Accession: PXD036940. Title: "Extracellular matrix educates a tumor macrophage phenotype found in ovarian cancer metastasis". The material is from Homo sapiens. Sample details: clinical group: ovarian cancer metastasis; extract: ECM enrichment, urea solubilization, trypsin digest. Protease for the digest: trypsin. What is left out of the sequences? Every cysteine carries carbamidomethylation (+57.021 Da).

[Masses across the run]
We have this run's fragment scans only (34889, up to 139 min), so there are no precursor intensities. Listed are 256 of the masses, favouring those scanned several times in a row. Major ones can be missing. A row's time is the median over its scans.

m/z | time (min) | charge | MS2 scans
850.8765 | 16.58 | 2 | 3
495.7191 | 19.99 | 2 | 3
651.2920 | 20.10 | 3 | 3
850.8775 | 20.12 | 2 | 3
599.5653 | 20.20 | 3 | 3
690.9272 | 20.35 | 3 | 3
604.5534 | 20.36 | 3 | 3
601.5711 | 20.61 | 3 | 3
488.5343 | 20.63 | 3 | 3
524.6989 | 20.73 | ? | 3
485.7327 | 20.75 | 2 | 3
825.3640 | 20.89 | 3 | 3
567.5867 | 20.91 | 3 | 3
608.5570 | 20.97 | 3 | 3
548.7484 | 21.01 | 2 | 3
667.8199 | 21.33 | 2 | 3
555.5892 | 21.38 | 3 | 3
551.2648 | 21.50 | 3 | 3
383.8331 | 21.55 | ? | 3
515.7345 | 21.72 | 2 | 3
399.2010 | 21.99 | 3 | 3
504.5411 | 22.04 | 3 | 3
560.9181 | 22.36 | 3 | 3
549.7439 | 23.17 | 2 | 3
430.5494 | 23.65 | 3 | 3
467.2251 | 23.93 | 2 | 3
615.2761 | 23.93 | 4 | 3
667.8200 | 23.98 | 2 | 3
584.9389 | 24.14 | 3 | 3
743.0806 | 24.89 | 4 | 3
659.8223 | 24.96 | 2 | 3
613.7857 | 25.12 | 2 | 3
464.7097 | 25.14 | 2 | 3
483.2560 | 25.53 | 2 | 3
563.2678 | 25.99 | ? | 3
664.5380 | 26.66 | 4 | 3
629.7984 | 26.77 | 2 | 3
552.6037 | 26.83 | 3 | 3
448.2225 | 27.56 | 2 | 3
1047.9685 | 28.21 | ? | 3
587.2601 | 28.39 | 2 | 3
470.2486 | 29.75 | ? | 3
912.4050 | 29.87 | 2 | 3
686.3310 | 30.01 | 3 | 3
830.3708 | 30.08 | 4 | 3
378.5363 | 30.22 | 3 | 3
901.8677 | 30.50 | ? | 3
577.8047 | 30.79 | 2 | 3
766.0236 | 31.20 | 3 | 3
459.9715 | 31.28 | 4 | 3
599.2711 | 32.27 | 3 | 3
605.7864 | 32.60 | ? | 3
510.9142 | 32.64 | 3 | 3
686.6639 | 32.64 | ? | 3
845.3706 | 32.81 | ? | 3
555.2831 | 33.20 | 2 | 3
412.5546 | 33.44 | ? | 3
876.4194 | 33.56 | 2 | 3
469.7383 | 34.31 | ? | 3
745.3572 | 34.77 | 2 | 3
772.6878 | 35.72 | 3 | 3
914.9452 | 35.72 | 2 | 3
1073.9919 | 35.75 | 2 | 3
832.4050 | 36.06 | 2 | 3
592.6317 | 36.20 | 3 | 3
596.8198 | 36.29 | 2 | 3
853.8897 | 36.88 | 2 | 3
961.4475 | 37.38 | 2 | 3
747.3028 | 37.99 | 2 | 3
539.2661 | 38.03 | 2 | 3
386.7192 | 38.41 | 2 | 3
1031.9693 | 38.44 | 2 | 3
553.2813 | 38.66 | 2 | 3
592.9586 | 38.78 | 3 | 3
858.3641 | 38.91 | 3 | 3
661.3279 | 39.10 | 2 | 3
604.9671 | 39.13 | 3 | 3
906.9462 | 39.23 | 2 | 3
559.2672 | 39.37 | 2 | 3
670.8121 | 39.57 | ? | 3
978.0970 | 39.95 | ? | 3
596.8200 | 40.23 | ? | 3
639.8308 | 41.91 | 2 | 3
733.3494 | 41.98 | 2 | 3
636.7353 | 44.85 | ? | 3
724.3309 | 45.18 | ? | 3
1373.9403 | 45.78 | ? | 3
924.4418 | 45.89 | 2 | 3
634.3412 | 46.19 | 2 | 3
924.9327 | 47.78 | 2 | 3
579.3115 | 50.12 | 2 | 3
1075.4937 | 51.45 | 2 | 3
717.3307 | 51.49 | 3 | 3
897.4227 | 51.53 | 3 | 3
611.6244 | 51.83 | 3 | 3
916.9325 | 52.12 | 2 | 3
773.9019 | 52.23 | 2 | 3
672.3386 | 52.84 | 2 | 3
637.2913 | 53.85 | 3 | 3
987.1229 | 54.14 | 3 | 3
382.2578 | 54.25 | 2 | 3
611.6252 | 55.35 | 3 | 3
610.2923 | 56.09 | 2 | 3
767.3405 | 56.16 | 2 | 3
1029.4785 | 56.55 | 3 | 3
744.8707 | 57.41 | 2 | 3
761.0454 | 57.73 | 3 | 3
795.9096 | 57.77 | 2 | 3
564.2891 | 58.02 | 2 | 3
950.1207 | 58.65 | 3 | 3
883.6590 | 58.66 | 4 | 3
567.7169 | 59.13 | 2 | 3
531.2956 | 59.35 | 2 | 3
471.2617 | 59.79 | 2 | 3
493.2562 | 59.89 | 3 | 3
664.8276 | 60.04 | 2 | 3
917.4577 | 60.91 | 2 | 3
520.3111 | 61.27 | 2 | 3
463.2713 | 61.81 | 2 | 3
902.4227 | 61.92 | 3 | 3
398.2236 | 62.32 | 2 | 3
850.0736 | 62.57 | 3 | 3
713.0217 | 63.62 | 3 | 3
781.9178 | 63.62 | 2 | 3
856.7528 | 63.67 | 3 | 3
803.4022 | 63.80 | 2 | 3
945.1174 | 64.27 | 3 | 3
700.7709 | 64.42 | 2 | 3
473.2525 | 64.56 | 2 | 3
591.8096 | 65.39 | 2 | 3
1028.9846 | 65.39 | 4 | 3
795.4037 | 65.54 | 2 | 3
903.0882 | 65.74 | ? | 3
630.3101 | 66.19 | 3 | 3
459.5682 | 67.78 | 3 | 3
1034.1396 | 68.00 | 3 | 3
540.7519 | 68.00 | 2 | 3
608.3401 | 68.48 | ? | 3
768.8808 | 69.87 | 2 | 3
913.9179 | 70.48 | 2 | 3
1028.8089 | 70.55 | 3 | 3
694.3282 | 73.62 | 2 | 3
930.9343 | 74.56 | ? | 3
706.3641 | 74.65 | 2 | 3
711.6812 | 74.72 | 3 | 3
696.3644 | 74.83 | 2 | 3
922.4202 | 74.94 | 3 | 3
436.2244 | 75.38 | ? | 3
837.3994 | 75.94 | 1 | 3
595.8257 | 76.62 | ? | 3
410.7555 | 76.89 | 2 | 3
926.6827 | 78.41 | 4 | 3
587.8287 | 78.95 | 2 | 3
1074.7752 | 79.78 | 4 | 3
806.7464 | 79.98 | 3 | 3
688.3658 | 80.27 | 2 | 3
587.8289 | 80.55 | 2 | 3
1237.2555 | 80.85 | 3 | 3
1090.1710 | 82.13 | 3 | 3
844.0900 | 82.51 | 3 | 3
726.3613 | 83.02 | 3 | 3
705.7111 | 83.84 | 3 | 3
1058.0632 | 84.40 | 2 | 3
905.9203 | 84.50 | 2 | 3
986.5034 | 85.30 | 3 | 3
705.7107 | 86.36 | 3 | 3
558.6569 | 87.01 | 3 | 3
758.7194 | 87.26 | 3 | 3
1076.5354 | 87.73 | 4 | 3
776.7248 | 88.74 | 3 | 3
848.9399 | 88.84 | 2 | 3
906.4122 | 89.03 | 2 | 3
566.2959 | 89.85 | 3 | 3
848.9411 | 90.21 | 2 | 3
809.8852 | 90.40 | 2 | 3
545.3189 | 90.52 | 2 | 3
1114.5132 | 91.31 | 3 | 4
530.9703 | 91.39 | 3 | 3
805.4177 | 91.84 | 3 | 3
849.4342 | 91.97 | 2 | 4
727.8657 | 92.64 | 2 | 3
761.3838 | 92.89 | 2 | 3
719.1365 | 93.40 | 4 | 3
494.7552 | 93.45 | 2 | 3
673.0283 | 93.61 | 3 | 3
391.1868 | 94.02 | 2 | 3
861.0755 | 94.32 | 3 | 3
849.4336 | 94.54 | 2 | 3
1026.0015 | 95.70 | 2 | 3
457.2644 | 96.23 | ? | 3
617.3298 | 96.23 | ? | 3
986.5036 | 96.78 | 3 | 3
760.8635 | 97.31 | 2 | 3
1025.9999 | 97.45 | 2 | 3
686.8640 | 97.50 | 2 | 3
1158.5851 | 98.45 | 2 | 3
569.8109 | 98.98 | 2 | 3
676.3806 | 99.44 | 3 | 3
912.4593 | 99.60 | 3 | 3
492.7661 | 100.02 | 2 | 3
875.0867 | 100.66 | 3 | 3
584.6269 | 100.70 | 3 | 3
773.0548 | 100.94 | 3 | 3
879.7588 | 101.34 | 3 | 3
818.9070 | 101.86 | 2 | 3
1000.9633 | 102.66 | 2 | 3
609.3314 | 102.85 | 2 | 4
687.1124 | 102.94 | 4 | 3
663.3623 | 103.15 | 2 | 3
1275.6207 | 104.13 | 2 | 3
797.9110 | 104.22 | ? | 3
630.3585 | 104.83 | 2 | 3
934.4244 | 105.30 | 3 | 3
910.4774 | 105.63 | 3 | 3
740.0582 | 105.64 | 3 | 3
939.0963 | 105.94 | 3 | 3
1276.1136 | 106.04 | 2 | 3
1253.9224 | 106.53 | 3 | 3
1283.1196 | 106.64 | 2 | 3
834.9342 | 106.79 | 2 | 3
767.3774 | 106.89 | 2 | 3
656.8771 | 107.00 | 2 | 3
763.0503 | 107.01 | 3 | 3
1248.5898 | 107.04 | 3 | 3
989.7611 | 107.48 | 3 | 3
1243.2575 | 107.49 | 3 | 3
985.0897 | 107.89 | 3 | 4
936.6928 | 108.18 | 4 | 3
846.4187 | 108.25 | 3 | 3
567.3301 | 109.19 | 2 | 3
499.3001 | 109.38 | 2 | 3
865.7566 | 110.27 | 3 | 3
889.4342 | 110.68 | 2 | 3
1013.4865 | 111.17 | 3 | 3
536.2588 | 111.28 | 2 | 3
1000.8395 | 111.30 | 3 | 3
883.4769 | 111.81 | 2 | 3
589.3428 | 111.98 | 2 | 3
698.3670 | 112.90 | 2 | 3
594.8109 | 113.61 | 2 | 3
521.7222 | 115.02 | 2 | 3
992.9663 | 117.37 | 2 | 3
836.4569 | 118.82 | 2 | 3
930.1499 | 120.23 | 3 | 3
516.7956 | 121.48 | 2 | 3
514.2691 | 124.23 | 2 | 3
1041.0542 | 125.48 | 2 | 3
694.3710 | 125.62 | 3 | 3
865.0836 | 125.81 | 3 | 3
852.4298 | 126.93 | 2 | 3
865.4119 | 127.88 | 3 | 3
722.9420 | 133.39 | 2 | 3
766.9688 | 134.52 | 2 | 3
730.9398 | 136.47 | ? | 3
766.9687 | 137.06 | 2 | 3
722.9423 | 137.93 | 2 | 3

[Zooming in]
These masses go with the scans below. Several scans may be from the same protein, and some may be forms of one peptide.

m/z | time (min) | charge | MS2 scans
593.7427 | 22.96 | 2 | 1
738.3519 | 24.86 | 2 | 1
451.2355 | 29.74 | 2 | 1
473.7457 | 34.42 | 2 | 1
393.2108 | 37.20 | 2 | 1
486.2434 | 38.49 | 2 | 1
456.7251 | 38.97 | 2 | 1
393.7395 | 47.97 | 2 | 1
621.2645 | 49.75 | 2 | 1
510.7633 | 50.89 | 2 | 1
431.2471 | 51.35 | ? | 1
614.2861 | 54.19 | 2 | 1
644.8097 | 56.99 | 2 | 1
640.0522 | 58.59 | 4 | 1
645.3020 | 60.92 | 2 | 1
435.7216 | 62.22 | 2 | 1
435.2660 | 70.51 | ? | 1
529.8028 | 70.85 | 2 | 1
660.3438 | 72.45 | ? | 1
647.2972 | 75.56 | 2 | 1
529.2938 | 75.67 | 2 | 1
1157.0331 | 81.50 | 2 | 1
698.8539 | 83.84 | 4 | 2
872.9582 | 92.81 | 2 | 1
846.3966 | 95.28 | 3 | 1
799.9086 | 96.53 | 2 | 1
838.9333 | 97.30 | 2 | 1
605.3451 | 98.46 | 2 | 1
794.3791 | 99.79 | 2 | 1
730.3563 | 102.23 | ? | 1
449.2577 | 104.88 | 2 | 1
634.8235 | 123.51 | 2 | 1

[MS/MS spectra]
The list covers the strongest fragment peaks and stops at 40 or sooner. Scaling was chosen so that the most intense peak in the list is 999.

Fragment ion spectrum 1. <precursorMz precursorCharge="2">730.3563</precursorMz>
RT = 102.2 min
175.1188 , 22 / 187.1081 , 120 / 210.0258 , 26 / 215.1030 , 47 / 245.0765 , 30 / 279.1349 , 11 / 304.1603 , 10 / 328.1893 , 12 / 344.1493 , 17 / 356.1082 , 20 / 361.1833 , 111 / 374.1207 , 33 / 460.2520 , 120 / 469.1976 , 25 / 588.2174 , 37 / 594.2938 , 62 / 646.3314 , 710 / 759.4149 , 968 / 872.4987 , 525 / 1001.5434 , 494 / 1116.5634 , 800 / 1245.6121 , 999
Top hit: DVEDEILWVGER
Chance of being right: 99%
Protein: Spectrin beta chain, non-erythrocytic 1 (SPTBN1, Q01082)
Peak annotations: 175.1188 -> y1+; 187.1081 -> a2+; 215.1030 -> b2+; 245.0765 -> int ED; 304.1603 -> y2+; 344.1493 -> b3+; 356.1082 -> int EDE-H2O; 361.1833 -> y3+; 374.1207 -> int EDE; 460.2520 -> y4+; 588.2174 -> b5+; 646.3314 -> y5+; 759.4149 -> y6+; 872.4987 -> y7+; 1001.5434 -> y8+; 1116.5634 -> y9+; 1245.6121 -> y10+

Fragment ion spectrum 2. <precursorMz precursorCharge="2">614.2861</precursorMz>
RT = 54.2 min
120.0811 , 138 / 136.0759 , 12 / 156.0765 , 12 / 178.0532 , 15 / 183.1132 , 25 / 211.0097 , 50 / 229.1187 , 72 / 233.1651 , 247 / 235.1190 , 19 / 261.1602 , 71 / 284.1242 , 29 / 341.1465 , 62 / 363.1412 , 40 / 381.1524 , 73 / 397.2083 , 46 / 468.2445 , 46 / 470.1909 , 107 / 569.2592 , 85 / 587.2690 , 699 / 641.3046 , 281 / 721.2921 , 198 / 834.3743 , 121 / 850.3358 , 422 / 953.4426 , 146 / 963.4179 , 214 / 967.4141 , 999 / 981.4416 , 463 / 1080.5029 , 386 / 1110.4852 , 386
Top hit: FLNEHPGGEEV
Chance of being right: 99%
Protein: Cytochrome b5 type B (CYB5B, O43169)
Peak annotations: 120.0811 -> imm(F); 229.1187 -> y2-H2O+; 233.1651 -> a2+; 235.1190 -> int HP; 261.1602 -> b2+; 341.1465 -> int PGGE; 363.1412 -> int NEH-H2O; 381.1524 -> int NEH; 470.1909 -> int PGGEE; 569.2592 -> y6-H2O+; 587.2690 -> y6+; 641.3046 -> b5+; 953.4426 -> a9+; 967.4141 -> y9+; 981.4416 -> b9+; 1080.5029 -> y10+; 1110.4852 -> b10+

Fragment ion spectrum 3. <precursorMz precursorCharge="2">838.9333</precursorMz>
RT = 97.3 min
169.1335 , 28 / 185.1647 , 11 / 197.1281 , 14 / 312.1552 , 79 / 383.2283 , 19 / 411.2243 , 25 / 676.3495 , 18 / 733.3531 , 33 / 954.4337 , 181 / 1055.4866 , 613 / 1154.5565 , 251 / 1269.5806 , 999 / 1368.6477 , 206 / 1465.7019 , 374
Top hit: VLPVNVTDYCQ(+0.98)LVR
Chance of being right: 75%
Protein: Fibrillin-1 (FBN1, P35555), if the peptide is right
Peak annotations: 185.1647 -> a2+; 676.3495 -> y5+; 954.4337 -> y7+; 1055.4866 -> y8+; 1154.5565 -> y9+

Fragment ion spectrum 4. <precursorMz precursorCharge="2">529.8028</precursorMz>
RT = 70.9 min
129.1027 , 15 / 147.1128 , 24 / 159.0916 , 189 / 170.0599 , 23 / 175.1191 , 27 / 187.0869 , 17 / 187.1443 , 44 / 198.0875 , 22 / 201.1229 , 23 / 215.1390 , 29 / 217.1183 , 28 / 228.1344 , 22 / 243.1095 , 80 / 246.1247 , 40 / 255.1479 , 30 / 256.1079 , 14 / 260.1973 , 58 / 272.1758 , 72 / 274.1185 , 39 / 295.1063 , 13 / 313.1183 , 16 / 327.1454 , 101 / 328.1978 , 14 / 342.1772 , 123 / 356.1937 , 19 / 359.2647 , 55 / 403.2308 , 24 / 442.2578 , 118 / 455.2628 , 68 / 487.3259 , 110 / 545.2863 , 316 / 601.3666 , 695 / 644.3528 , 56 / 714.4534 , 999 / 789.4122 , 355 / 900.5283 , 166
Top hit: ASWINGAVIK
Chance of being right: 99%
Protein: 2,4-dienoyl-CoA reductase [(3E)-enoyl-CoA-producing], mitochondrial (DECR1, Q16698)
Peak annotations: 129.1027 -> y1-H2O+; 147.1128 -> y1+; 159.0916 -> imm(W); 228.1344 -> int IN; 243.1095 -> int NGA; 246.1247 -> int SW-CO; 256.1079 -> int SW-H2O; 260.1973 -> y2+; 274.1185 -> int SW; 327.1454 -> b3-H2O+; 342.1772 -> int NGAV; 356.1937 -> int INGA; 359.2647 -> y3+; 442.2578 -> y8-NH3++; 487.3259 -> y5+; 601.3666 -> y6+; 714.4534 -> y7+; 900.5283 -> y8+

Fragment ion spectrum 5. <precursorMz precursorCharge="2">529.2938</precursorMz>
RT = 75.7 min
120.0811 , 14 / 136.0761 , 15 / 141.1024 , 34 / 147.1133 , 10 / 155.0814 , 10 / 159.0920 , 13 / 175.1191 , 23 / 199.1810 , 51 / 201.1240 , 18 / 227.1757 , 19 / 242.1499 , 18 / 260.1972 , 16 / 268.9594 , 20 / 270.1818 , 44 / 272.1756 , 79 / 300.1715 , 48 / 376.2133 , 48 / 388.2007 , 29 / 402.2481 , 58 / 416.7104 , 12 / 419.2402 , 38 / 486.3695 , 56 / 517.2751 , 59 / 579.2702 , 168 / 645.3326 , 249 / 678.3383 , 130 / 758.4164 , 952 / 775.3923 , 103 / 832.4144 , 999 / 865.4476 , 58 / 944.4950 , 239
Top hit: LWLQDNIR
Chance of being right: 99%
Protein: Integrin alpha-6 (ITGA6, P23229)
Peak annotations: 159.0920 -> imm(W); 175.1191 -> y1+; 242.1499 -> int LQ; 272.1756 -> a2+; 300.1715 -> b2+; 402.2481 -> y3+; 517.2751 -> y4+; 645.3326 -> y5+; 758.4164 -> y6+; 944.4950 -> y7+

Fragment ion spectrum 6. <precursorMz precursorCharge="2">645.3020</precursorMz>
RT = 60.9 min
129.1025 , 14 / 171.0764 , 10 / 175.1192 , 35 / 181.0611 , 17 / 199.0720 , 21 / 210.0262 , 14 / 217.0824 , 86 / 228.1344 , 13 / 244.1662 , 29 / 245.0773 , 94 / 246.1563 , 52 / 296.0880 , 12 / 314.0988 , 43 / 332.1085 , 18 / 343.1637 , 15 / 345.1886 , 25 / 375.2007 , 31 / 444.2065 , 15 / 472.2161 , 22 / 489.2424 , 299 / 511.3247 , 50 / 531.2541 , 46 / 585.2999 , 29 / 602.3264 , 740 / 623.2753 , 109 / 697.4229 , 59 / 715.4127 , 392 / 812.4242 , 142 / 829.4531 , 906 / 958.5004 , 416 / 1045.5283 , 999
Top hit: DESENLLNQ(+0.98)AR
Chance of being right: 98%
Protein: Laminin subunit alpha-4 (LAMA4, Q16363)
Peak annotations: 175.1192 -> y1+; 217.0824 -> a2+; 228.1344 -> int NL; 245.0773 -> b2+; 246.1563 -> y2+; 314.0988 -> b3-H2O+; 332.1085 -> b3+; 375.2007 -> y3+; 444.2065 -> int SENL; 472.2161 -> y4-NH3+; 489.2424 -> y4+; 585.2999 -> y5-NH3+; 602.3264 -> y5+; 715.4127 -> y6+; 812.4242 -> y7-NH3+; 829.4531 -> y7+; 958.5004 -> y8+; 1045.5283 -> y9+

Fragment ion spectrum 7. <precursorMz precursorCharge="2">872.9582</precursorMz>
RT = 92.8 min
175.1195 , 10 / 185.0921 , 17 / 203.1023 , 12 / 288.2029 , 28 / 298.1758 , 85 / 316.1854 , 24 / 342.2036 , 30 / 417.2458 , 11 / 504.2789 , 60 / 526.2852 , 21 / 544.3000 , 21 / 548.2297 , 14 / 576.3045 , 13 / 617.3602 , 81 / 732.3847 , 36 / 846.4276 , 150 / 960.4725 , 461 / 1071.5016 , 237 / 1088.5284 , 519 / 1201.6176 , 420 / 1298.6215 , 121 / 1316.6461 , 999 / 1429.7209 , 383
Top hit: TTLLDLQNNDISELR
Chance of being right: 99%
Protein: Biglycan (BGN, P21810)
Peak annotations: 175.1195 -> y1+; 185.0921 -> b2-H2O+; 203.1023 -> b2+; 288.2029 -> y2+; 298.1758 -> b3-H2O+; 316.1854 -> b3+; 342.2036 -> int LLD; 417.2458 -> y3+; 504.2789 -> y4+; 526.2852 -> b5-H2O+; 544.3000 -> b5+; 617.3602 -> y5+; 732.3847 -> y6+; 846.4276 -> y7+; 960.4725 -> y8+; 1071.5016 -> y9-NH3+; 1088.5284 -> y9+; 1201.6176 -> y10+; 1298.6215 -> y11-H2O+; 1316.6461 -> y11+; 1429.7209 -> y12+

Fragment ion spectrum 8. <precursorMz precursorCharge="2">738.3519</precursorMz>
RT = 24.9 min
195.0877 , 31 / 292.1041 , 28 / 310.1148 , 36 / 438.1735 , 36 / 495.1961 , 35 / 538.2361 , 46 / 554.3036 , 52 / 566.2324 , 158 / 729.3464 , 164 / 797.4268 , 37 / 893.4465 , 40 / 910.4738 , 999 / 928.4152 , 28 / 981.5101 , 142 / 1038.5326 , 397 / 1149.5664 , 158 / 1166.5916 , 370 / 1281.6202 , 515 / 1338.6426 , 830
Top hit: HGDAGGIVPQYSM(+15.99)K
Chance of being right: 50%
Other candidates: HGDAGGIVP(+15.99)QYSMK, probability 25%
Protein: Integrin alpha-9 (ITGA9, Q13797), if the peptide is right
Peak annotations, taking the likeliest candidate: 195.0877 -> b2+; 292.1041 -> b3-H2O+; 310.1148 -> b3+; 438.1735 -> b5+; 495.1961 -> b6+; 729.3464 -> precursor-H2O++; 981.5101 -> y8+; 1038.5326 -> y9+; 1149.5664 -> y11-NH3+; 1166.5916 -> y11+; 1281.6202 -> y12+; 1338.6426 -> y13+

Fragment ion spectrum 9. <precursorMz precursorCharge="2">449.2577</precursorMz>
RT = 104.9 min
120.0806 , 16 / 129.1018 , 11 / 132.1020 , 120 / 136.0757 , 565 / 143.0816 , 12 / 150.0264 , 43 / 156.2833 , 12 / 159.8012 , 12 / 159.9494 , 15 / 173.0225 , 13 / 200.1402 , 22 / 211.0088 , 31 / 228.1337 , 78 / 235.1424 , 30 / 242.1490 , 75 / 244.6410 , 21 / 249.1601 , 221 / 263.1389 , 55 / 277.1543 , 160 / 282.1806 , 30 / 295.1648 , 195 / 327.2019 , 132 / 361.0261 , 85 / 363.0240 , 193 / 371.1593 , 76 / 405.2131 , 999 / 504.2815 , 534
Top hit: YIQVVYL
Chance of being right: 95%
Protein: Decorin (DCN, P07585)
Peak annotations: 132.1020 -> y1+; 136.0757 -> imm(Y); 200.1402 -> int QV-CO; 228.1337 -> int QV; 235.1424 -> int VY-CO; 242.1490 -> int IQ; 249.1601 -> a2+; 263.1389 -> int VY; 277.1543 -> b2+; 295.1648 -> y2+; 327.2019 -> int QVV; 405.2131 -> b3+; 504.2815 -> b4+

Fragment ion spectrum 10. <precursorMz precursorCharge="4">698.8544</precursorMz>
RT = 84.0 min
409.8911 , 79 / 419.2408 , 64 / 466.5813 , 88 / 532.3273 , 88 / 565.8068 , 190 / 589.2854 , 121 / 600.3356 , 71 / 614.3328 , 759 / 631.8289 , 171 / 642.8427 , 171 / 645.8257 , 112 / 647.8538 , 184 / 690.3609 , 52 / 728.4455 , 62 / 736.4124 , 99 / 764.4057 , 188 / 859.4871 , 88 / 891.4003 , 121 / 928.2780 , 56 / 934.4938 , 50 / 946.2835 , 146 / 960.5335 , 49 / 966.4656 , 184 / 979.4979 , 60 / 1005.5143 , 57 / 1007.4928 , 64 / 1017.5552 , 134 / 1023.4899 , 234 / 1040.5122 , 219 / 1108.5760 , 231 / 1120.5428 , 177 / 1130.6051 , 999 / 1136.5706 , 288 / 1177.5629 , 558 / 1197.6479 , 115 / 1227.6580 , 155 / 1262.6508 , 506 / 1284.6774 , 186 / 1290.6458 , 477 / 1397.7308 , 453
Top hit: NPPTYSSSTSMAAVIGNPKLPSAVMDR via the M+1 peak
Chance of being right: 35%
Protein: Tetratricopeptide repeat protein 28 (TTC28, Q96AY4), if the peptide is right
Peak annotations: 409.8911 -> y11+++; 614.3328 -> y11++; 642.8427 -> y12++; 645.8257 -> y25++++; 1136.5706 -> b23++; 1227.6580 -> y11+; 1284.6774 -> y12+; 1290.6458 -> y25++

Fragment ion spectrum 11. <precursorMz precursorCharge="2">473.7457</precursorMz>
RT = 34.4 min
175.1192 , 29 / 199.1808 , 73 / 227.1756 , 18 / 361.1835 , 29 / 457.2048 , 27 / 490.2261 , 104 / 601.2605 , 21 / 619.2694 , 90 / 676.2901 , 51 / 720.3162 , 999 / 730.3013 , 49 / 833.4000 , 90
Top hit: LITEEAN(+0.98)R
Chance of being right: 98%
Protein: Laminin subunit alpha-4 (LAMA4, Q16363)
Peak annotations: 175.1192 -> y1+; 199.1808 -> a2+; 227.1756 -> b2+; 361.1835 -> y3+; 490.2261 -> y4+; 601.2605 -> y5-H2O+; 619.2694 -> y5+; 720.3162 -> y6+; 833.4000 -> y7+

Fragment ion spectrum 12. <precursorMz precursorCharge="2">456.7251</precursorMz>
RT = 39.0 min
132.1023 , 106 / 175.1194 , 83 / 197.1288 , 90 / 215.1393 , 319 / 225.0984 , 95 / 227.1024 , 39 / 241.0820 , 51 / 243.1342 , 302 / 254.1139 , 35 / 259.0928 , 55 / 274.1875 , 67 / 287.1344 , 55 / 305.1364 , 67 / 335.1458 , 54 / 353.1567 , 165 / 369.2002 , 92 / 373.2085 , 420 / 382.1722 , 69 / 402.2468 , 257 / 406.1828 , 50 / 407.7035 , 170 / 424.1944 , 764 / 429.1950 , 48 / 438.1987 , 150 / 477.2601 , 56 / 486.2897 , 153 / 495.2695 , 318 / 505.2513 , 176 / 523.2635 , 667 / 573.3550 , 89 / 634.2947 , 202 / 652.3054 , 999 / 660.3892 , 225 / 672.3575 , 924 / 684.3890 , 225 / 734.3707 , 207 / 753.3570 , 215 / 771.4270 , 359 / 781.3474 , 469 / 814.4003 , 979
Top hit: HSQAVEEL
Chance of being right: 99%
Protein: Myosin-9 (MYH9, P35579)
Peak annotations: 132.1023 -> y1+; 225.0984 -> b2+; 241.0820 -> int EE-H2O; 243.1342 -> y2-H2O+; 259.0928 -> int EE; 287.1344 -> int SQA; 335.1458 -> b3-H2O+; 353.1567 -> b3+; 382.1722 -> b7-H2O++; 406.1828 -> b4-H2O+; 424.1944 -> b4+; 429.1950 -> int AVEE; 495.2695 -> a5+; 505.2513 -> b5-H2O+; 523.2635 -> b5+; 634.2947 -> b6-H2O+; 652.3054 -> b6+; 753.3570 -> a7+; 781.3474 -> b7+

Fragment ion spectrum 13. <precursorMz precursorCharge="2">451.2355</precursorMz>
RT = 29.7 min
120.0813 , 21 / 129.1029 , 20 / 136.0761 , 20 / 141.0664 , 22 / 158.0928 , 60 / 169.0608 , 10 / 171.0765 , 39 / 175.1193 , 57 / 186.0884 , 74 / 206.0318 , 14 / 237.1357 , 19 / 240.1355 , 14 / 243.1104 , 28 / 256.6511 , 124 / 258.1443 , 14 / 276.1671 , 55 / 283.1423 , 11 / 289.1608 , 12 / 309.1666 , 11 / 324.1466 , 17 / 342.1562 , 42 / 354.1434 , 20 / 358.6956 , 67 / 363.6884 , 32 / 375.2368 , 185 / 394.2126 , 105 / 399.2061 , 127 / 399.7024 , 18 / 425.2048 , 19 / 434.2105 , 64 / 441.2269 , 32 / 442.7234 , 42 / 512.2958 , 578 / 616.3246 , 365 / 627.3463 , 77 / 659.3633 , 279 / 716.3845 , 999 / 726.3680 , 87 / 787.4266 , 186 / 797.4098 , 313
Top hit: NAGFHVTR
Chance of being right: 99%
Protein: Fibrillin-1 (FBN1, P35555)
Peak annotations: 120.0813 -> imm(F); 158.0928 -> a2+; 169.0608 -> b2-NH3+; 175.1193 -> y1+; 186.0884 -> b2+; 237.1357 -> int HV; 243.1104 -> b3+; 256.6511 -> y4++; 276.1671 -> y2+; 342.1562 -> int GFH; 358.6956 -> y6++; 375.2368 -> y3+; 394.2126 -> y7++; 441.2269 -> int GFHV; 442.7234 -> precursor-NH3++; 512.2958 -> y4+; 659.3633 -> y5+; 716.3845 -> y6+; 787.4266 -> y7+

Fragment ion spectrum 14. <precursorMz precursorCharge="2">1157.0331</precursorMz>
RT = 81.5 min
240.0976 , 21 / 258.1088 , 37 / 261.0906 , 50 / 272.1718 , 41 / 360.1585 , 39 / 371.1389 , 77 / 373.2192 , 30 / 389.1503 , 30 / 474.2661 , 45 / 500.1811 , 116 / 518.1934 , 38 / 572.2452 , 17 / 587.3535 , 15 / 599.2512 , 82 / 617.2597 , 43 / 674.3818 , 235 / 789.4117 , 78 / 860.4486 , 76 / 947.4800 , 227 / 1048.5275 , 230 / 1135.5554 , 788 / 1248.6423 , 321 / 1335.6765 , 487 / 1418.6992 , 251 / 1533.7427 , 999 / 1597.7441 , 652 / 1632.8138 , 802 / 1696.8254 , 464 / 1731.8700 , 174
Top hit: EQMEVVN(+0.98)M(+15.99)SLSTSADSLTTPR
Chance of being right: 90%
Protein: Laminin subunit alpha-4 (LAMA4, Q16363)
Peak annotations: 240.0976 -> b2-H2O+; 258.1088 -> b2+; 261.0906 -> int ME; 272.1718 -> y2+; 360.1585 -> int MEV; 371.1389 -> b3-H2O+; 373.2192 -> y3+; 389.1503 -> b3+; 474.2661 -> y4+; 500.1811 -> b4-H2O+; 518.1934 -> b4+; 587.3535 -> y5+; 599.2512 -> b5-H2O+; 617.2597 -> b5+; 674.3818 -> y6+; 789.4117 -> y7+; 860.4486 -> y8+; 947.4800 -> y9+; 1048.5275 -> y10+; 1135.5554 -> y11+; 1248.6423 -> y12+; 1335.6765 -> y13+; 1533.7427 -> y15-CH4SO+; 1597.7441 -> y15+; 1632.8138 -> y16-CH4SO+; 1731.8700 -> y17-CH4SO+

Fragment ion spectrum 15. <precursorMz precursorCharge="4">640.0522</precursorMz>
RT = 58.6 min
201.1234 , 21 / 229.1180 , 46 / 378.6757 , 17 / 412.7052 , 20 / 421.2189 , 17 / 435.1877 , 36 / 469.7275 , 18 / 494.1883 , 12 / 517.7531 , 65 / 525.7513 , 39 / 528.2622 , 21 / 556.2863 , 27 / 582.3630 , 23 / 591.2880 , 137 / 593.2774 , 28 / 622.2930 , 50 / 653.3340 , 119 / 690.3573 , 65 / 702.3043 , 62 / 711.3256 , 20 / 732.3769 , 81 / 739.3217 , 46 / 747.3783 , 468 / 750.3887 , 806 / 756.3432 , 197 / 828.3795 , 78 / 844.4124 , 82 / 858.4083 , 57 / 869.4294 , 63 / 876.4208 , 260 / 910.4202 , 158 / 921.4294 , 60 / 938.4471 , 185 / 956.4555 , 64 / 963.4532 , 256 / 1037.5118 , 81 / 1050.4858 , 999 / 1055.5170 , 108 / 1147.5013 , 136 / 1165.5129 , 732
Top hit: YLHNNNISVVGSSDFCPPGHNTK
Chance of being right: 90%
Protein: Decorin (DCN, P07585)
Peak annotations: 378.6757 -> b6++; 469.7275 -> b8-H2O++; 528.2622 -> b4+; 556.2863 -> y5+; 653.3340 -> y6+; 702.3043 -> y13++; 732.3769 -> y7-H2O+; 739.3217 -> b6-NH3+; 750.3887 -> y7+; 756.3432 -> b6+; 869.4294 -> b7+; 910.4202 -> y8+; 938.4471 -> b8-H2O+; 956.4555 -> b8+; 1037.5118 -> b9-H2O+; 1055.5170 -> b9+

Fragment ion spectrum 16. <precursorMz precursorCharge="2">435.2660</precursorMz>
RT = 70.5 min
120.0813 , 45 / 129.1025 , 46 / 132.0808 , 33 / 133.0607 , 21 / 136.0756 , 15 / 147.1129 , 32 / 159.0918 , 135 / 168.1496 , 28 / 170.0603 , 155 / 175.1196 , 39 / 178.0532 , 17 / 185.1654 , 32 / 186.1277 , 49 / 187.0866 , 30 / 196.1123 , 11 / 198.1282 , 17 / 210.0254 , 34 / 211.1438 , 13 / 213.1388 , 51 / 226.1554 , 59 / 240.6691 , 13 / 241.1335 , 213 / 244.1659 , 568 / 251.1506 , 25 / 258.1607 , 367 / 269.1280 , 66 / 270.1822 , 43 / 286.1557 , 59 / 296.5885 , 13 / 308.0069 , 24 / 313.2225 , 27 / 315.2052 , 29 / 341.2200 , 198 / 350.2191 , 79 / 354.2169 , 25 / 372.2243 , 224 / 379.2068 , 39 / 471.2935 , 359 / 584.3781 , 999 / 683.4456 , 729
Top hit: WVLVGAPK
Chance of being right: 99%
Protein: Integrin alpha-9 (ITGA9, Q13797)
Peak annotations: 129.1025 -> y1-H2O+; 147.1129 -> y1+; 159.0918 -> imm(W); 226.1554 -> y2-H2O+; 244.1659 -> y2+; 258.1607 -> a2+; 270.1822 -> int LVG; 286.1557 -> b2+; 315.2052 -> y3+; 341.2200 -> int LVGA; 354.2169 -> y4-H2O+; 372.2243 -> y4+; 471.2935 -> y5+; 584.3781 -> y6+; 683.4456 -> y7+

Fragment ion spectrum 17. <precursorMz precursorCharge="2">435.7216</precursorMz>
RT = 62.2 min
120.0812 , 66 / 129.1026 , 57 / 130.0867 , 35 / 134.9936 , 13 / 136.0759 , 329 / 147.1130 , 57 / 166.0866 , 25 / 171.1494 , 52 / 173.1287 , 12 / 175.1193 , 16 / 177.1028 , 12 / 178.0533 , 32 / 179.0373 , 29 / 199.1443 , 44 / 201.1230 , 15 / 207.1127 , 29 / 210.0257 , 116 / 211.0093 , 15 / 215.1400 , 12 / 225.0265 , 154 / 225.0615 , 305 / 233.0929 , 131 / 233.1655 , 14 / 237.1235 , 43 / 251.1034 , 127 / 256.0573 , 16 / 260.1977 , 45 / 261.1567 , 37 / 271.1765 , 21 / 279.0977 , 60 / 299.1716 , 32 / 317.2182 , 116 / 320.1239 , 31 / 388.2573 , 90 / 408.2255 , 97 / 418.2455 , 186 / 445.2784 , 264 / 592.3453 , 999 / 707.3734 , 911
Top hit: YDFGAGLK
Chance of being right: 99%
Protein: Laminin subunit alpha-5 (LAMA5, O15230)
Peak annotations: 120.0812 -> imm(F); 129.1026 -> y1-H2O+; 130.0867 -> y1-NH3+; 136.0759 -> imm(Y); 147.1130 -> y1+; 251.1034 -> a2+; 260.1977 -> y2+; 279.0977 -> b2+; 299.1716 -> int GAGL; 317.2182 -> y3+; 320.1239 -> int DFG; 388.2573 -> y4+; 445.2784 -> y5+; 592.3453 -> y6+; 707.3734 -> y7+

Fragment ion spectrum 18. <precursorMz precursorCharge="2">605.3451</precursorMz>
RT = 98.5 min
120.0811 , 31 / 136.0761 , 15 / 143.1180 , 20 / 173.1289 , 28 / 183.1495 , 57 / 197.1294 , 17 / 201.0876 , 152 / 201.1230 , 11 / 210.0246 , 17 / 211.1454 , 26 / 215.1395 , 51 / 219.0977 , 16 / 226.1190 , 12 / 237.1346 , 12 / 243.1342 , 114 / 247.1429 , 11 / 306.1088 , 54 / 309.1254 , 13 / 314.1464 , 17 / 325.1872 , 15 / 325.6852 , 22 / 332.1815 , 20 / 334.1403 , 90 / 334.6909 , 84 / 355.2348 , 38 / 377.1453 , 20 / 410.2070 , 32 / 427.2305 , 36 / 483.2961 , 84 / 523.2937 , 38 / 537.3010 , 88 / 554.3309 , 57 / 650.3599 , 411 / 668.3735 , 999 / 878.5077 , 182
Top hit: QLLQANPILEA
Chance of being right: 90%
Other candidates: QIIQANPLLEA, probability 5%
Protein: Myosin-9 (MYH9, P35579) (or a close relative)
Peak annotations, taking the likeliest candidate: 183.1495 -> int PI-CO; 201.0876 -> y2-H2O+; 211.1454 -> int PI; 215.1395 -> int LE-CO; 219.0977 -> y2+; 243.1342 -> int LE; 314.1464 -> int QAN; 325.1872 -> int NPI; 332.1815 -> y3+; 355.2348 -> b3+; 427.2305 -> int LQAN; 483.2961 -> b4+; 537.3010 -> b5-NH3+; 554.3309 -> b5+; 650.3599 -> b6-H2O+; 668.3735 -> b6+; 878.5077 -> b8+

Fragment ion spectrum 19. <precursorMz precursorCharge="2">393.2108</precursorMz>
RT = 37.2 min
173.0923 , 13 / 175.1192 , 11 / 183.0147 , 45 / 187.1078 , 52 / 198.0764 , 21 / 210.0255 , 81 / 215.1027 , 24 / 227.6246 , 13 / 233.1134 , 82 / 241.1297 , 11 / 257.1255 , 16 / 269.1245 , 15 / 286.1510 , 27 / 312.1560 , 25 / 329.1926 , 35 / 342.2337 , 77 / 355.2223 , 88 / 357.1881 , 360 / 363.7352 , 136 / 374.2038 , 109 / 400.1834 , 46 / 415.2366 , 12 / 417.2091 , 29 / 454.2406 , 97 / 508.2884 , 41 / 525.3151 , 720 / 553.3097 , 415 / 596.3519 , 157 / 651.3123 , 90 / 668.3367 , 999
Top hit: REAPVDV
Chance of being right: 98%
Protein: Voltage-gated monoatomic cation channel TMEM109 (TMEM109, Q9BVC6)
Peak annotations: 215.1027 -> y2-H2O+; 227.6246 -> b4++; 233.1134 -> y2+; 269.1245 -> b2-NH3+; 286.1510 -> b2+; 312.1560 -> int PVD; 329.1926 -> a3+; 357.1881 -> b3+; 454.2406 -> b4+; 525.3151 -> a5+; 553.3097 -> b5+; 651.3123 -> b6-NH3+; 668.3367 -> b6+

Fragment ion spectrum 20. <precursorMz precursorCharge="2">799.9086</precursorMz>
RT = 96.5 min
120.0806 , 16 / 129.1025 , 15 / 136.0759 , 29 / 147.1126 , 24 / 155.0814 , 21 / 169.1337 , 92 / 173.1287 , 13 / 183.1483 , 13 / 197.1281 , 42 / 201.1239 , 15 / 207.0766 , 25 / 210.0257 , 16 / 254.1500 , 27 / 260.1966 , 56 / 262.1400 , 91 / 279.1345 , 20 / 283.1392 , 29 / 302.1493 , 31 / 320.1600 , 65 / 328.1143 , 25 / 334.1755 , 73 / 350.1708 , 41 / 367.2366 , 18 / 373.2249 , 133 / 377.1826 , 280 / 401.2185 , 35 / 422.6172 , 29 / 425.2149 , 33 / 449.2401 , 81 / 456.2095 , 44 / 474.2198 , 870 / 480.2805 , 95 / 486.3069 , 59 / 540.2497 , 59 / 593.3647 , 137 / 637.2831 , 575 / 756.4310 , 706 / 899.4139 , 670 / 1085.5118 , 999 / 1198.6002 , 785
Top hit: FGPVLSVYVYPDDK
Chance of being right: 99%
Protein: Delta-1-pyrroline-5-carboxylate dehydrogenase, mitochondrial (ALDH4A1, P30038)
Peak annotations: 120.0806 -> imm(F); 129.1025 -> y1-H2O+; 136.0759 -> imm(Y); 147.1126 -> y1+; 155.0814 -> int GP; 169.1337 -> int PV-CO; 173.1287 -> int LS-CO; 197.1281 -> int PV; 201.1239 -> int LS; 254.1500 -> int GPV; 262.1400 -> y2+; 302.1493 -> b3+; 328.1143 -> int PDD; 350.1708 -> int SVY; 367.2366 -> int GPVL; 373.2249 -> a4+; 401.2185 -> b4+; 449.2401 -> int SVYV; 456.2095 -> y4-H2O+; 474.2198 -> y4+; 637.2831 -> y5+; 899.4139 -> y7+; 1085.5118 -> y9+; 1198.6002 -> y10+

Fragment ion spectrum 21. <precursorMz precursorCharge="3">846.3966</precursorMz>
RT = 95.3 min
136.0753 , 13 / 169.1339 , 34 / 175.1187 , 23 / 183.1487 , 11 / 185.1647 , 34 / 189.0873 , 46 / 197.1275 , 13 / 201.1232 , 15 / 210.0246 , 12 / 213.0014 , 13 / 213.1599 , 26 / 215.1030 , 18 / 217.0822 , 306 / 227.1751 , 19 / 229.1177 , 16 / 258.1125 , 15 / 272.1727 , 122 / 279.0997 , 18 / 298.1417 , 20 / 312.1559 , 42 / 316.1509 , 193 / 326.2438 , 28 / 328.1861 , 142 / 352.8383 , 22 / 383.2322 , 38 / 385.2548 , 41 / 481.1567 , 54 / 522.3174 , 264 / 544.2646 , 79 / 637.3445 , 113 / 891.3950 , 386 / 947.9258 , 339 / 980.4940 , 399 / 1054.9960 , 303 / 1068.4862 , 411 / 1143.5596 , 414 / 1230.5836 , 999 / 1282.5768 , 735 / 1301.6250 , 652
Top hit: SEVLDVLSDYDASYNTQDHLPR
Chance of being right: 99%
Protein: Dynamin-like GTPase OPA1, mitochondrial (OPA1, O60313)
Peak annotations: 136.0753 -> imm(Y); 175.1187 -> y1+; 185.1647 -> int VL-CO; 189.0873 -> a2+; 201.1232 -> int LS; 213.1599 -> int VL; 215.1030 -> int DV; 217.0822 -> b2+; 229.1177 -> int EV; 272.1727 -> y2+; 279.0997 -> int DY; 298.1417 -> b3-H2O+; 316.1509 -> b3+; 328.1861 -> int VLD; 385.2548 -> y3+; 481.1567 -> int SDYD; 522.3174 -> y4+; 544.2646 -> b5+; 637.3445 -> y5+; 891.3950 -> y15++; 947.9258 -> y16++; 980.4940 -> y8+; 1054.9960 -> y18++; 1143.5596 -> y9+; 1230.5836 -> y10+; 1301.6250 -> y11+

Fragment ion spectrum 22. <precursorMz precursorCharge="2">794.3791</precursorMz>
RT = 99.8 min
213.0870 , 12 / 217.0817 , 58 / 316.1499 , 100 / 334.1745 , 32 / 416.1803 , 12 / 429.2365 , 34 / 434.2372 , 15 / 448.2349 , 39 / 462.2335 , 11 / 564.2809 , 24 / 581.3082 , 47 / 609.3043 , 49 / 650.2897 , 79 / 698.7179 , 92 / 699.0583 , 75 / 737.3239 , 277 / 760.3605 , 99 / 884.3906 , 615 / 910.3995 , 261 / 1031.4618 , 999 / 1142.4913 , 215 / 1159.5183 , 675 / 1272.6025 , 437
Top hit: SQ(+0.98)VLQFFSSDICR
Chance of being right: 98%
Protein: Platelet glycoprotein 4 (CD36, P16671)
Peak annotations: 217.0817 -> b2+; 316.1499 -> b3+; 429.2365 -> b4+; 448.2349 -> y3+; 650.2897 -> y5+; 737.3239 -> y6+; 884.3906 -> y7+; 1031.4618 -> y8+; 1142.4913 -> y9-NH3+; 1159.5183 -> y9+; 1272.6025 -> y10+

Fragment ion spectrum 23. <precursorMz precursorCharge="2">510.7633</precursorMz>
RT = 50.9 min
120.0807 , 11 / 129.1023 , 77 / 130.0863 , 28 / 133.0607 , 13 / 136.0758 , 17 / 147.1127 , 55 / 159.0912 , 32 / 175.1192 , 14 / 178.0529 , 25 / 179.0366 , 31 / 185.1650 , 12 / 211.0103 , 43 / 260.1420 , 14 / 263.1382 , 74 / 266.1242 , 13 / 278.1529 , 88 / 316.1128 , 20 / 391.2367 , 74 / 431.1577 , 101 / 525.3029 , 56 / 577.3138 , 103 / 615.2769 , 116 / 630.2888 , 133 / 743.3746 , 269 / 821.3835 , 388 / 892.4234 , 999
Top hit: KADEWLMK
Chance of being right: 99%
Protein: Myosin-9 (MYH9, P35579) (or a close relative)
Peak annotations: 129.1023 -> y1-H2O+; 130.0863 -> y1-NH3+; 147.1127 -> y1+; 159.0912 -> imm(W); 260.1420 -> y2-H2O+; 278.1529 -> y2+; 316.1128 -> int ADE; 391.2367 -> y3+; 431.1577 -> int DEW; 577.3138 -> y4+; 630.2888 -> b5+; 743.3746 -> b6+; 821.3835 -> y6+; 892.4234 -> y7+

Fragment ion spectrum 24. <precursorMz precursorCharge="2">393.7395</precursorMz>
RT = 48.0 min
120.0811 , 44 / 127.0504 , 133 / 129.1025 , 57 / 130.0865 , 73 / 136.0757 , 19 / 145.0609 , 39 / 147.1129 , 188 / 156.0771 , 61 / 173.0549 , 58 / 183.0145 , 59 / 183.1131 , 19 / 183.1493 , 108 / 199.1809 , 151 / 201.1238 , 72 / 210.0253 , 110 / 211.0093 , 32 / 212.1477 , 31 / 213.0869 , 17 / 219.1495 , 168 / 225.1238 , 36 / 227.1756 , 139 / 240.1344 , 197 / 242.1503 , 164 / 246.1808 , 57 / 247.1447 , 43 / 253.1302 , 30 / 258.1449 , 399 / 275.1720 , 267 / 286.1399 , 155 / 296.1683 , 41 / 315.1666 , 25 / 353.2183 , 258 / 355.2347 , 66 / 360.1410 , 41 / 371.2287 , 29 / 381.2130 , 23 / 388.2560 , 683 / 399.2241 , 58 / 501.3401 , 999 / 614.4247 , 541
Top hit: GDLLIQK
Chance of being right: 99%
Protein: Platelet glycoprotein 4 (CD36, P16671) (or a close relative)
Peak annotations: 129.1025 -> y1-H2O+; 130.0865 -> y1-NH3+; 145.0609 -> a2+; 147.1129 -> y1+; 173.0549 -> b2+; 199.1809 -> int LL-CO; 227.1756 -> int LL; 242.1503 -> int IQ; 258.1449 -> a3+; 275.1720 -> y2+; 286.1399 -> b3+; 355.2347 -> int LIQ; 371.2287 -> y3-NH3+; 381.2130 -> b4-H2O+; 388.2560 -> y3+; 399.2241 -> b4+; 501.3401 -> y4+; 614.4247 -> y5+

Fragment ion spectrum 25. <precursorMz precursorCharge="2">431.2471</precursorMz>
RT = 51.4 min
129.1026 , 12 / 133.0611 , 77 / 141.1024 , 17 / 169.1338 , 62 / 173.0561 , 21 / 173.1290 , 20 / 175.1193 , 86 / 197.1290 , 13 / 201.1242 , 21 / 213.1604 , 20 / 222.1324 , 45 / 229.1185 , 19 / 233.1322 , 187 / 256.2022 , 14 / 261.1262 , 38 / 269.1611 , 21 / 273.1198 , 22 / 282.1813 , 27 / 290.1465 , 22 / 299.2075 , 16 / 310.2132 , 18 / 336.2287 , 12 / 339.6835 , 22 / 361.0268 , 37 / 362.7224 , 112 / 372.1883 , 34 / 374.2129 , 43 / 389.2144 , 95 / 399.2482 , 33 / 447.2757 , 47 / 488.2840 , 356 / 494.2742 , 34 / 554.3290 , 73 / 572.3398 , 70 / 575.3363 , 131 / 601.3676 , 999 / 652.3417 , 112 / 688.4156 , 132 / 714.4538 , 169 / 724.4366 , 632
Top hit: M(+15.99)ILVVDR
Chance of being right: 99%
Protein: Laminin subunit alpha-4 (LAMA4, Q16363)
Peak annotations: 175.1193 -> y1+; 197.1290 -> b2-CH4SO+; 213.1604 -> int LV; 233.1322 -> a2+; 261.1262 -> b2+; 273.1198 -> y2-NH3+; 290.1465 -> y2+; 310.2132 -> b3-CH4SO+; 372.1883 -> y3-NH3+; 374.2129 -> b3+; 389.2144 -> y3+; 399.2482 -> precursor-CH4SO++; 488.2840 -> y4+; 601.3676 -> y5+; 714.4538 -> y6+

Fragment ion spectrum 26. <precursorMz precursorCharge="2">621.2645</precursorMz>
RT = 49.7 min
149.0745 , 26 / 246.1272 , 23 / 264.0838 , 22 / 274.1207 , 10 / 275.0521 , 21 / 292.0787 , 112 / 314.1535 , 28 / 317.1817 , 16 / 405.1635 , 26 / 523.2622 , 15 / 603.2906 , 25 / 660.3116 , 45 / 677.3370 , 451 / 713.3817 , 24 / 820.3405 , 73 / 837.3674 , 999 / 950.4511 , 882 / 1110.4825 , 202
Top hit: MCICGPGYQR
Chance of being right: 99%
Protein: Fibrillin-1 (FBN1, P35555)
Peak annotations: 246.1272 -> int CI-CO; 264.0838 -> a2+; 274.1207 -> int CI; 292.0787 -> b2+; 405.1635 -> b3+; 523.2622 -> y4+; 603.2906 -> y5-NH3+; 660.3116 -> y6-NH3+; 677.3370 -> y6+; 820.3405 -> y7-NH3+; 837.3674 -> y7+; 950.4511 -> y8+; 1110.4825 -> y9+

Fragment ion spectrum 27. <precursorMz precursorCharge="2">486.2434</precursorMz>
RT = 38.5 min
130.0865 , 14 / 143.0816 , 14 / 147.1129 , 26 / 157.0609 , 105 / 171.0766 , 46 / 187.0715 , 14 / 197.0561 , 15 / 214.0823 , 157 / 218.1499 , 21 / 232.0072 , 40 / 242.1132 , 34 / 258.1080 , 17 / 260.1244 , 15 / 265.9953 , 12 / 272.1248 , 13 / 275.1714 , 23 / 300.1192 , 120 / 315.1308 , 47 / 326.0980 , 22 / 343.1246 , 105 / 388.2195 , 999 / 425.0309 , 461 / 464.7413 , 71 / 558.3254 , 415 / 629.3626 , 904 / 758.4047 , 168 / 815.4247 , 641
Top hit: unassigned

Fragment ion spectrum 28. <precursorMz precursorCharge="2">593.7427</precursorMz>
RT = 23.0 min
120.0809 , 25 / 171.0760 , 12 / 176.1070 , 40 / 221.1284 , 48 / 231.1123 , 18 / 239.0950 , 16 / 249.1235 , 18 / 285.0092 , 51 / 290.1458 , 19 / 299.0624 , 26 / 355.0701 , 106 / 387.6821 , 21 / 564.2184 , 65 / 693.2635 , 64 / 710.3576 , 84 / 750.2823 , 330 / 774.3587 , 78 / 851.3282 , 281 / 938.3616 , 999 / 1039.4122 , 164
Top hit: FTSTGQ(+0.98)CNDR
Chance of being right: 95%
Protein: Fibrillin-1 (FBN1, P35555)
Peak annotations: 120.0809 -> imm(F); 221.1284 -> a2+; 231.1123 -> b2-H2O+; 249.1235 -> b2+; 290.1458 -> y2+; 564.2184 -> y4+; 693.2635 -> y5+; 750.2823 -> y6+; 851.3282 -> y7+; 938.3616 -> y8+; 1039.4122 -> y9+

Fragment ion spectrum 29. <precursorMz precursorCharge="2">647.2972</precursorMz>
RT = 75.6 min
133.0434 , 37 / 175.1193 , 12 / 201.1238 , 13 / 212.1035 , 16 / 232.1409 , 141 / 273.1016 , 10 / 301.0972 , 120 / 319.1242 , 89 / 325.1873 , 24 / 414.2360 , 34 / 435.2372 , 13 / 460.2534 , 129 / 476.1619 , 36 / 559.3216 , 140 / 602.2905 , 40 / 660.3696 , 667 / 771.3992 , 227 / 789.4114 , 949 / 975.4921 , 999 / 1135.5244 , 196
Top hit: GTCWQ(+0.98)TVIDGR
Chance of being right: 99%
Protein: Fibrillin-1 (FBN1, P35555)
Peak annotations: 133.0434 -> imm(C(cam)); 175.1193 -> y1+; 201.1238 -> int TV; 232.1409 -> y2+; 301.0972 -> b3-H2O+; 460.2534 -> y4+; 476.1619 -> int CWQ(+0.98); 559.3216 -> y5+; 660.3696 -> y6+; 771.3992 -> y7-H2O+; 789.4114 -> y7+; 975.4921 -> y8+; 1135.5244 -> y9+

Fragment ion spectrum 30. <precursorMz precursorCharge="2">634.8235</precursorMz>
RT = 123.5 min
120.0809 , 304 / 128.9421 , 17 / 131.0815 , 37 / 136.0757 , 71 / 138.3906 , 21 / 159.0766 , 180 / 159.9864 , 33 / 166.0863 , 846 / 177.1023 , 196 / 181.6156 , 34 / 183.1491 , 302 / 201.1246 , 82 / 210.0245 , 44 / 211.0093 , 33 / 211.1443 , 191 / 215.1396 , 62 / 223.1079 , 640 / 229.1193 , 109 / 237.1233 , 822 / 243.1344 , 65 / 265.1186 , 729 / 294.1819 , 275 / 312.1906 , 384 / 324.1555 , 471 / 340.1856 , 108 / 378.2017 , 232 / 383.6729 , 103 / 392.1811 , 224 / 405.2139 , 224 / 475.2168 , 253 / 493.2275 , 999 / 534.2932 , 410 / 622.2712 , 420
Top hit: TYLDIEPITGF
Chance of being right: 99%
Protein: Platelet glycoprotein 4 (CD36, P16671)
Peak annotations: 120.0809 -> imm(F); 131.0815 -> int TG-CO; 136.0757 -> imm(Y); 159.0766 -> int TG; 166.0863 -> y1+; 183.1491 -> int PI-CO; 201.1246 -> int LD-CO; 211.1443 -> int PI; 215.1396 -> int IT; 223.1079 -> y2+; 229.1193 -> int LD; 237.1233 -> a2+; 243.1344 -> int IE; 265.1186 -> b2+; 294.1819 -> int PIT-H2O; 312.1906 -> int PIT; 324.1555 -> y3+; 340.1856 -> int IEP; 378.2017 -> b3+; 392.1811 -> int YLD; 475.2168 -> b4-H2O+; 493.2275 -> b4+; 534.2932 -> y5+

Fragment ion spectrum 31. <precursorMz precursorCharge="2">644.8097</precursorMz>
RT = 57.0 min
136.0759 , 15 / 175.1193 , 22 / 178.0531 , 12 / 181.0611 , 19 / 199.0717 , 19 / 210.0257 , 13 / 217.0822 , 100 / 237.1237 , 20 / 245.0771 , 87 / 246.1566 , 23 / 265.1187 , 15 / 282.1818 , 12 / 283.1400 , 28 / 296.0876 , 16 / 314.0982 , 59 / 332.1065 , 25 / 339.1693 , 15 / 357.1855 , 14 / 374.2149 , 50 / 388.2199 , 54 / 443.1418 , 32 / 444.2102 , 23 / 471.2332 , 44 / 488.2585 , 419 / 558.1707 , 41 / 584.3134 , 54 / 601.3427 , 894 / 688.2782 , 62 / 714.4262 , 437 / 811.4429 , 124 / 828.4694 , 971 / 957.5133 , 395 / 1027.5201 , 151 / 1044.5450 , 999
Against scan 6, this peptide measures about 0.98 Da lighter. The peaks in common include scan 6's b2+, b3+, y1+ and y2+. Moved by the same mass: that scan's y3+ to 374.2149, y4+ to 488.2585, y5+ to 601.3427, y6+ to 714.4262, y7+ to 828.4694.
Top hit: DESENLLNQAR
Chance of being right: 99%
Protein: Laminin subunit alpha-4 (LAMA4, Q16363)
Peak annotations: 175.1193 -> y1+; 217.0822 -> a2+; 245.0771 -> b2+; 246.1566 -> y2+; 314.0982 -> b3-H2O+; 332.1065 -> b3+; 357.1855 -> y3-NH3+; 374.2149 -> y3+; 443.1418 -> b4-H2O+; 444.2102 -> int SENL; 471.2332 -> y4-NH3+; 488.2585 -> y4+; 558.1707 -> b5-NH3+; 584.3134 -> y5-NH3+; 601.3427 -> y5+; 688.2782 -> b6+; 714.4262 -> y6+; 811.4429 -> y7-NH3+; 828.4694 -> y7+; 957.5133 -> y8+; 1027.5201 -> y9-NH3+; 1044.5450 -> y9+

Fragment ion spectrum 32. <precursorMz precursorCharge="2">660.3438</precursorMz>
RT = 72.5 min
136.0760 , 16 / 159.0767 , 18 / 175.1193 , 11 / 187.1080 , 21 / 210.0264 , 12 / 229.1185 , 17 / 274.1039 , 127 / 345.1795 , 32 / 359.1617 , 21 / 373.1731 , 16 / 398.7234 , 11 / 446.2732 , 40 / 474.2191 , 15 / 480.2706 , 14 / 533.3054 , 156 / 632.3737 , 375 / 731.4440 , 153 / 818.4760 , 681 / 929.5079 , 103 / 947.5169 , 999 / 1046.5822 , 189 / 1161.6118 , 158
Top hit: SADVESVVSGTLR
Chance of being right: 99%
Protein: Delta-1-pyrroline-5-carboxylate dehydrogenase, mitochondrial (ALDH4A1, P30038)
Peak annotations: 159.0767 -> b2+; 175.1193 -> y1+; 187.1080 -> int SV; 229.1185 -> int VE; 274.1039 -> b3+; 345.1795 -> a4+; 373.1731 -> b4+; 446.2732 -> y4+; 533.3054 -> y5+; 632.3737 -> y6+; 731.4440 -> y7+; 818.4760 -> y8+; 929.5079 -> y9-H2O+; 947.5169 -> y9+; 1046.5822 -> y10+; 1161.6118 -> y11+

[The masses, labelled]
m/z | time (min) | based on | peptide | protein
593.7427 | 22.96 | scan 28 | FTSTGQ(+0.98)CNDR | FBN1
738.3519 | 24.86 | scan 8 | HGDAGGIVPQYSM(+15.99)K (uncertain) | ITGA9, if the peptide is right
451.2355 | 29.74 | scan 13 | NAGFHVTR | FBN1
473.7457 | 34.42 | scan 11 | LITEEAN(+0.98)R | LAMA4
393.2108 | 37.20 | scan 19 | REAPVDV | TMEM109
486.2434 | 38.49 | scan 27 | unlabelled | -
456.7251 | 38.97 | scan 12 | HSQAVEEL | MYH9
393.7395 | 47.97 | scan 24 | GDLLIQK | CD36 (or a close relative)
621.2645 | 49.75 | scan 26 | MCICGPGYQR | FBN1
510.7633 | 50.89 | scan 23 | KADEWLMK | MYH9 (or a close relative)
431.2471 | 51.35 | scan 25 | M(+15.99)ILVVDR | LAMA4
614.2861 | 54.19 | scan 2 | FLNEHPGGEEV | CYB5B
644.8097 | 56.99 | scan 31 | DESENLLNQAR | LAMA4
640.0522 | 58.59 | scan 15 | YLHNNNISVVGSSDFCPPGHNTK | DCN
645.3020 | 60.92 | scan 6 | DESENLLNQ(+0.98)AR | LAMA4
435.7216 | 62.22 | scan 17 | YDFGAGLK | LAMA5
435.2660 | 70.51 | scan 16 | WVLVGAPK | ITGA9
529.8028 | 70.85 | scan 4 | ASWINGAVIK | DECR1
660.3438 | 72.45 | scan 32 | SADVESVVSGTLR | ALDH4A1
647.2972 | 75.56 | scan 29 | GTCWQ(+0.98)TVIDGR | FBN1
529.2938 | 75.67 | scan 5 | LWLQDNIR | ITGA6
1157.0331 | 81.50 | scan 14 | EQMEVVN(+0.98)M(+15.99)SLSTSADSLTTPR | LAMA4
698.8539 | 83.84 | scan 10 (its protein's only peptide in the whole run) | NPPTYSSSTSMAAVIGNPKLPSAVMDR via the M+1 peak (only a guess) | TTC28, if the peptide is right (rests on one peptide)
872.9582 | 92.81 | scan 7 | TTLLDLQNNDISELR | BGN
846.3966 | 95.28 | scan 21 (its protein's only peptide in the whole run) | SEVLDVLSDYDASYNTQDHLPR | OPA1 (rests on one peptide)
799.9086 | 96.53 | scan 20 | FGPVLSVYVYPDDK | ALDH4A1
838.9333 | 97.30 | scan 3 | VLPVNVTDYCQ(+0.98)LVR (uncertain) | FBN1, if the peptide is right
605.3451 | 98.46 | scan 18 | QLLQANPILEA | MYH9 (or a close relative)
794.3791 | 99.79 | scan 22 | SQ(+0.98)VLQFFSSDICR | CD36
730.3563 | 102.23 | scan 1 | DVEDEILWVGER | SPTBN1
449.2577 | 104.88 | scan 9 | YIQVVYL | DCN
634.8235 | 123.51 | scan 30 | TYLDIEPITGF | CD36

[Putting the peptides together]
- Scans 6, 11, 14, 25 and 31: 4 peptides of Laminin subunit alpha-4 (LAMA4, Q16363). These scans cover residues 525-545, 667-677, 736-743 and 1149-1155 of its 1823 residues.
- Scans 9 and 15: 2 peptides of Decorin (DCN, P07585). These scans cover residues 293-320 of its 359 residues.
- Scans 12, 18 and 23: 3 peptides of Myosin-9 (MYH9, P35579). These scans cover residues 210-220, 580-587 and 1194-1201 of its 1960 residues. 2 of the peptides could also come from a close relative.
- Scans 13, 26, 28 and 29: 4 peptides of Fibrillin-1 (FBN1, P35555). These scans cover residues 558-565, 851-861, 1841-1850 and 2273-2282 of its 2871 residues. Scan 3 may belong here too.
- Scans 20 and 32: 2 peptides of Delta-1-pyrroline-5-carboxylate dehydrogenase, mitochondrial (ALDH4A1, P30038). These scans cover residues 326-338 and 449-462 of its 563 residues.
- Scans 22, 24 and 30: 3 peptides of Platelet glycoprotein 4 (CD36, P16671). These scans cover residues 30-36, 261-273 and 369-379 of its 472 residues. 1 of the peptides could also come from a close relative.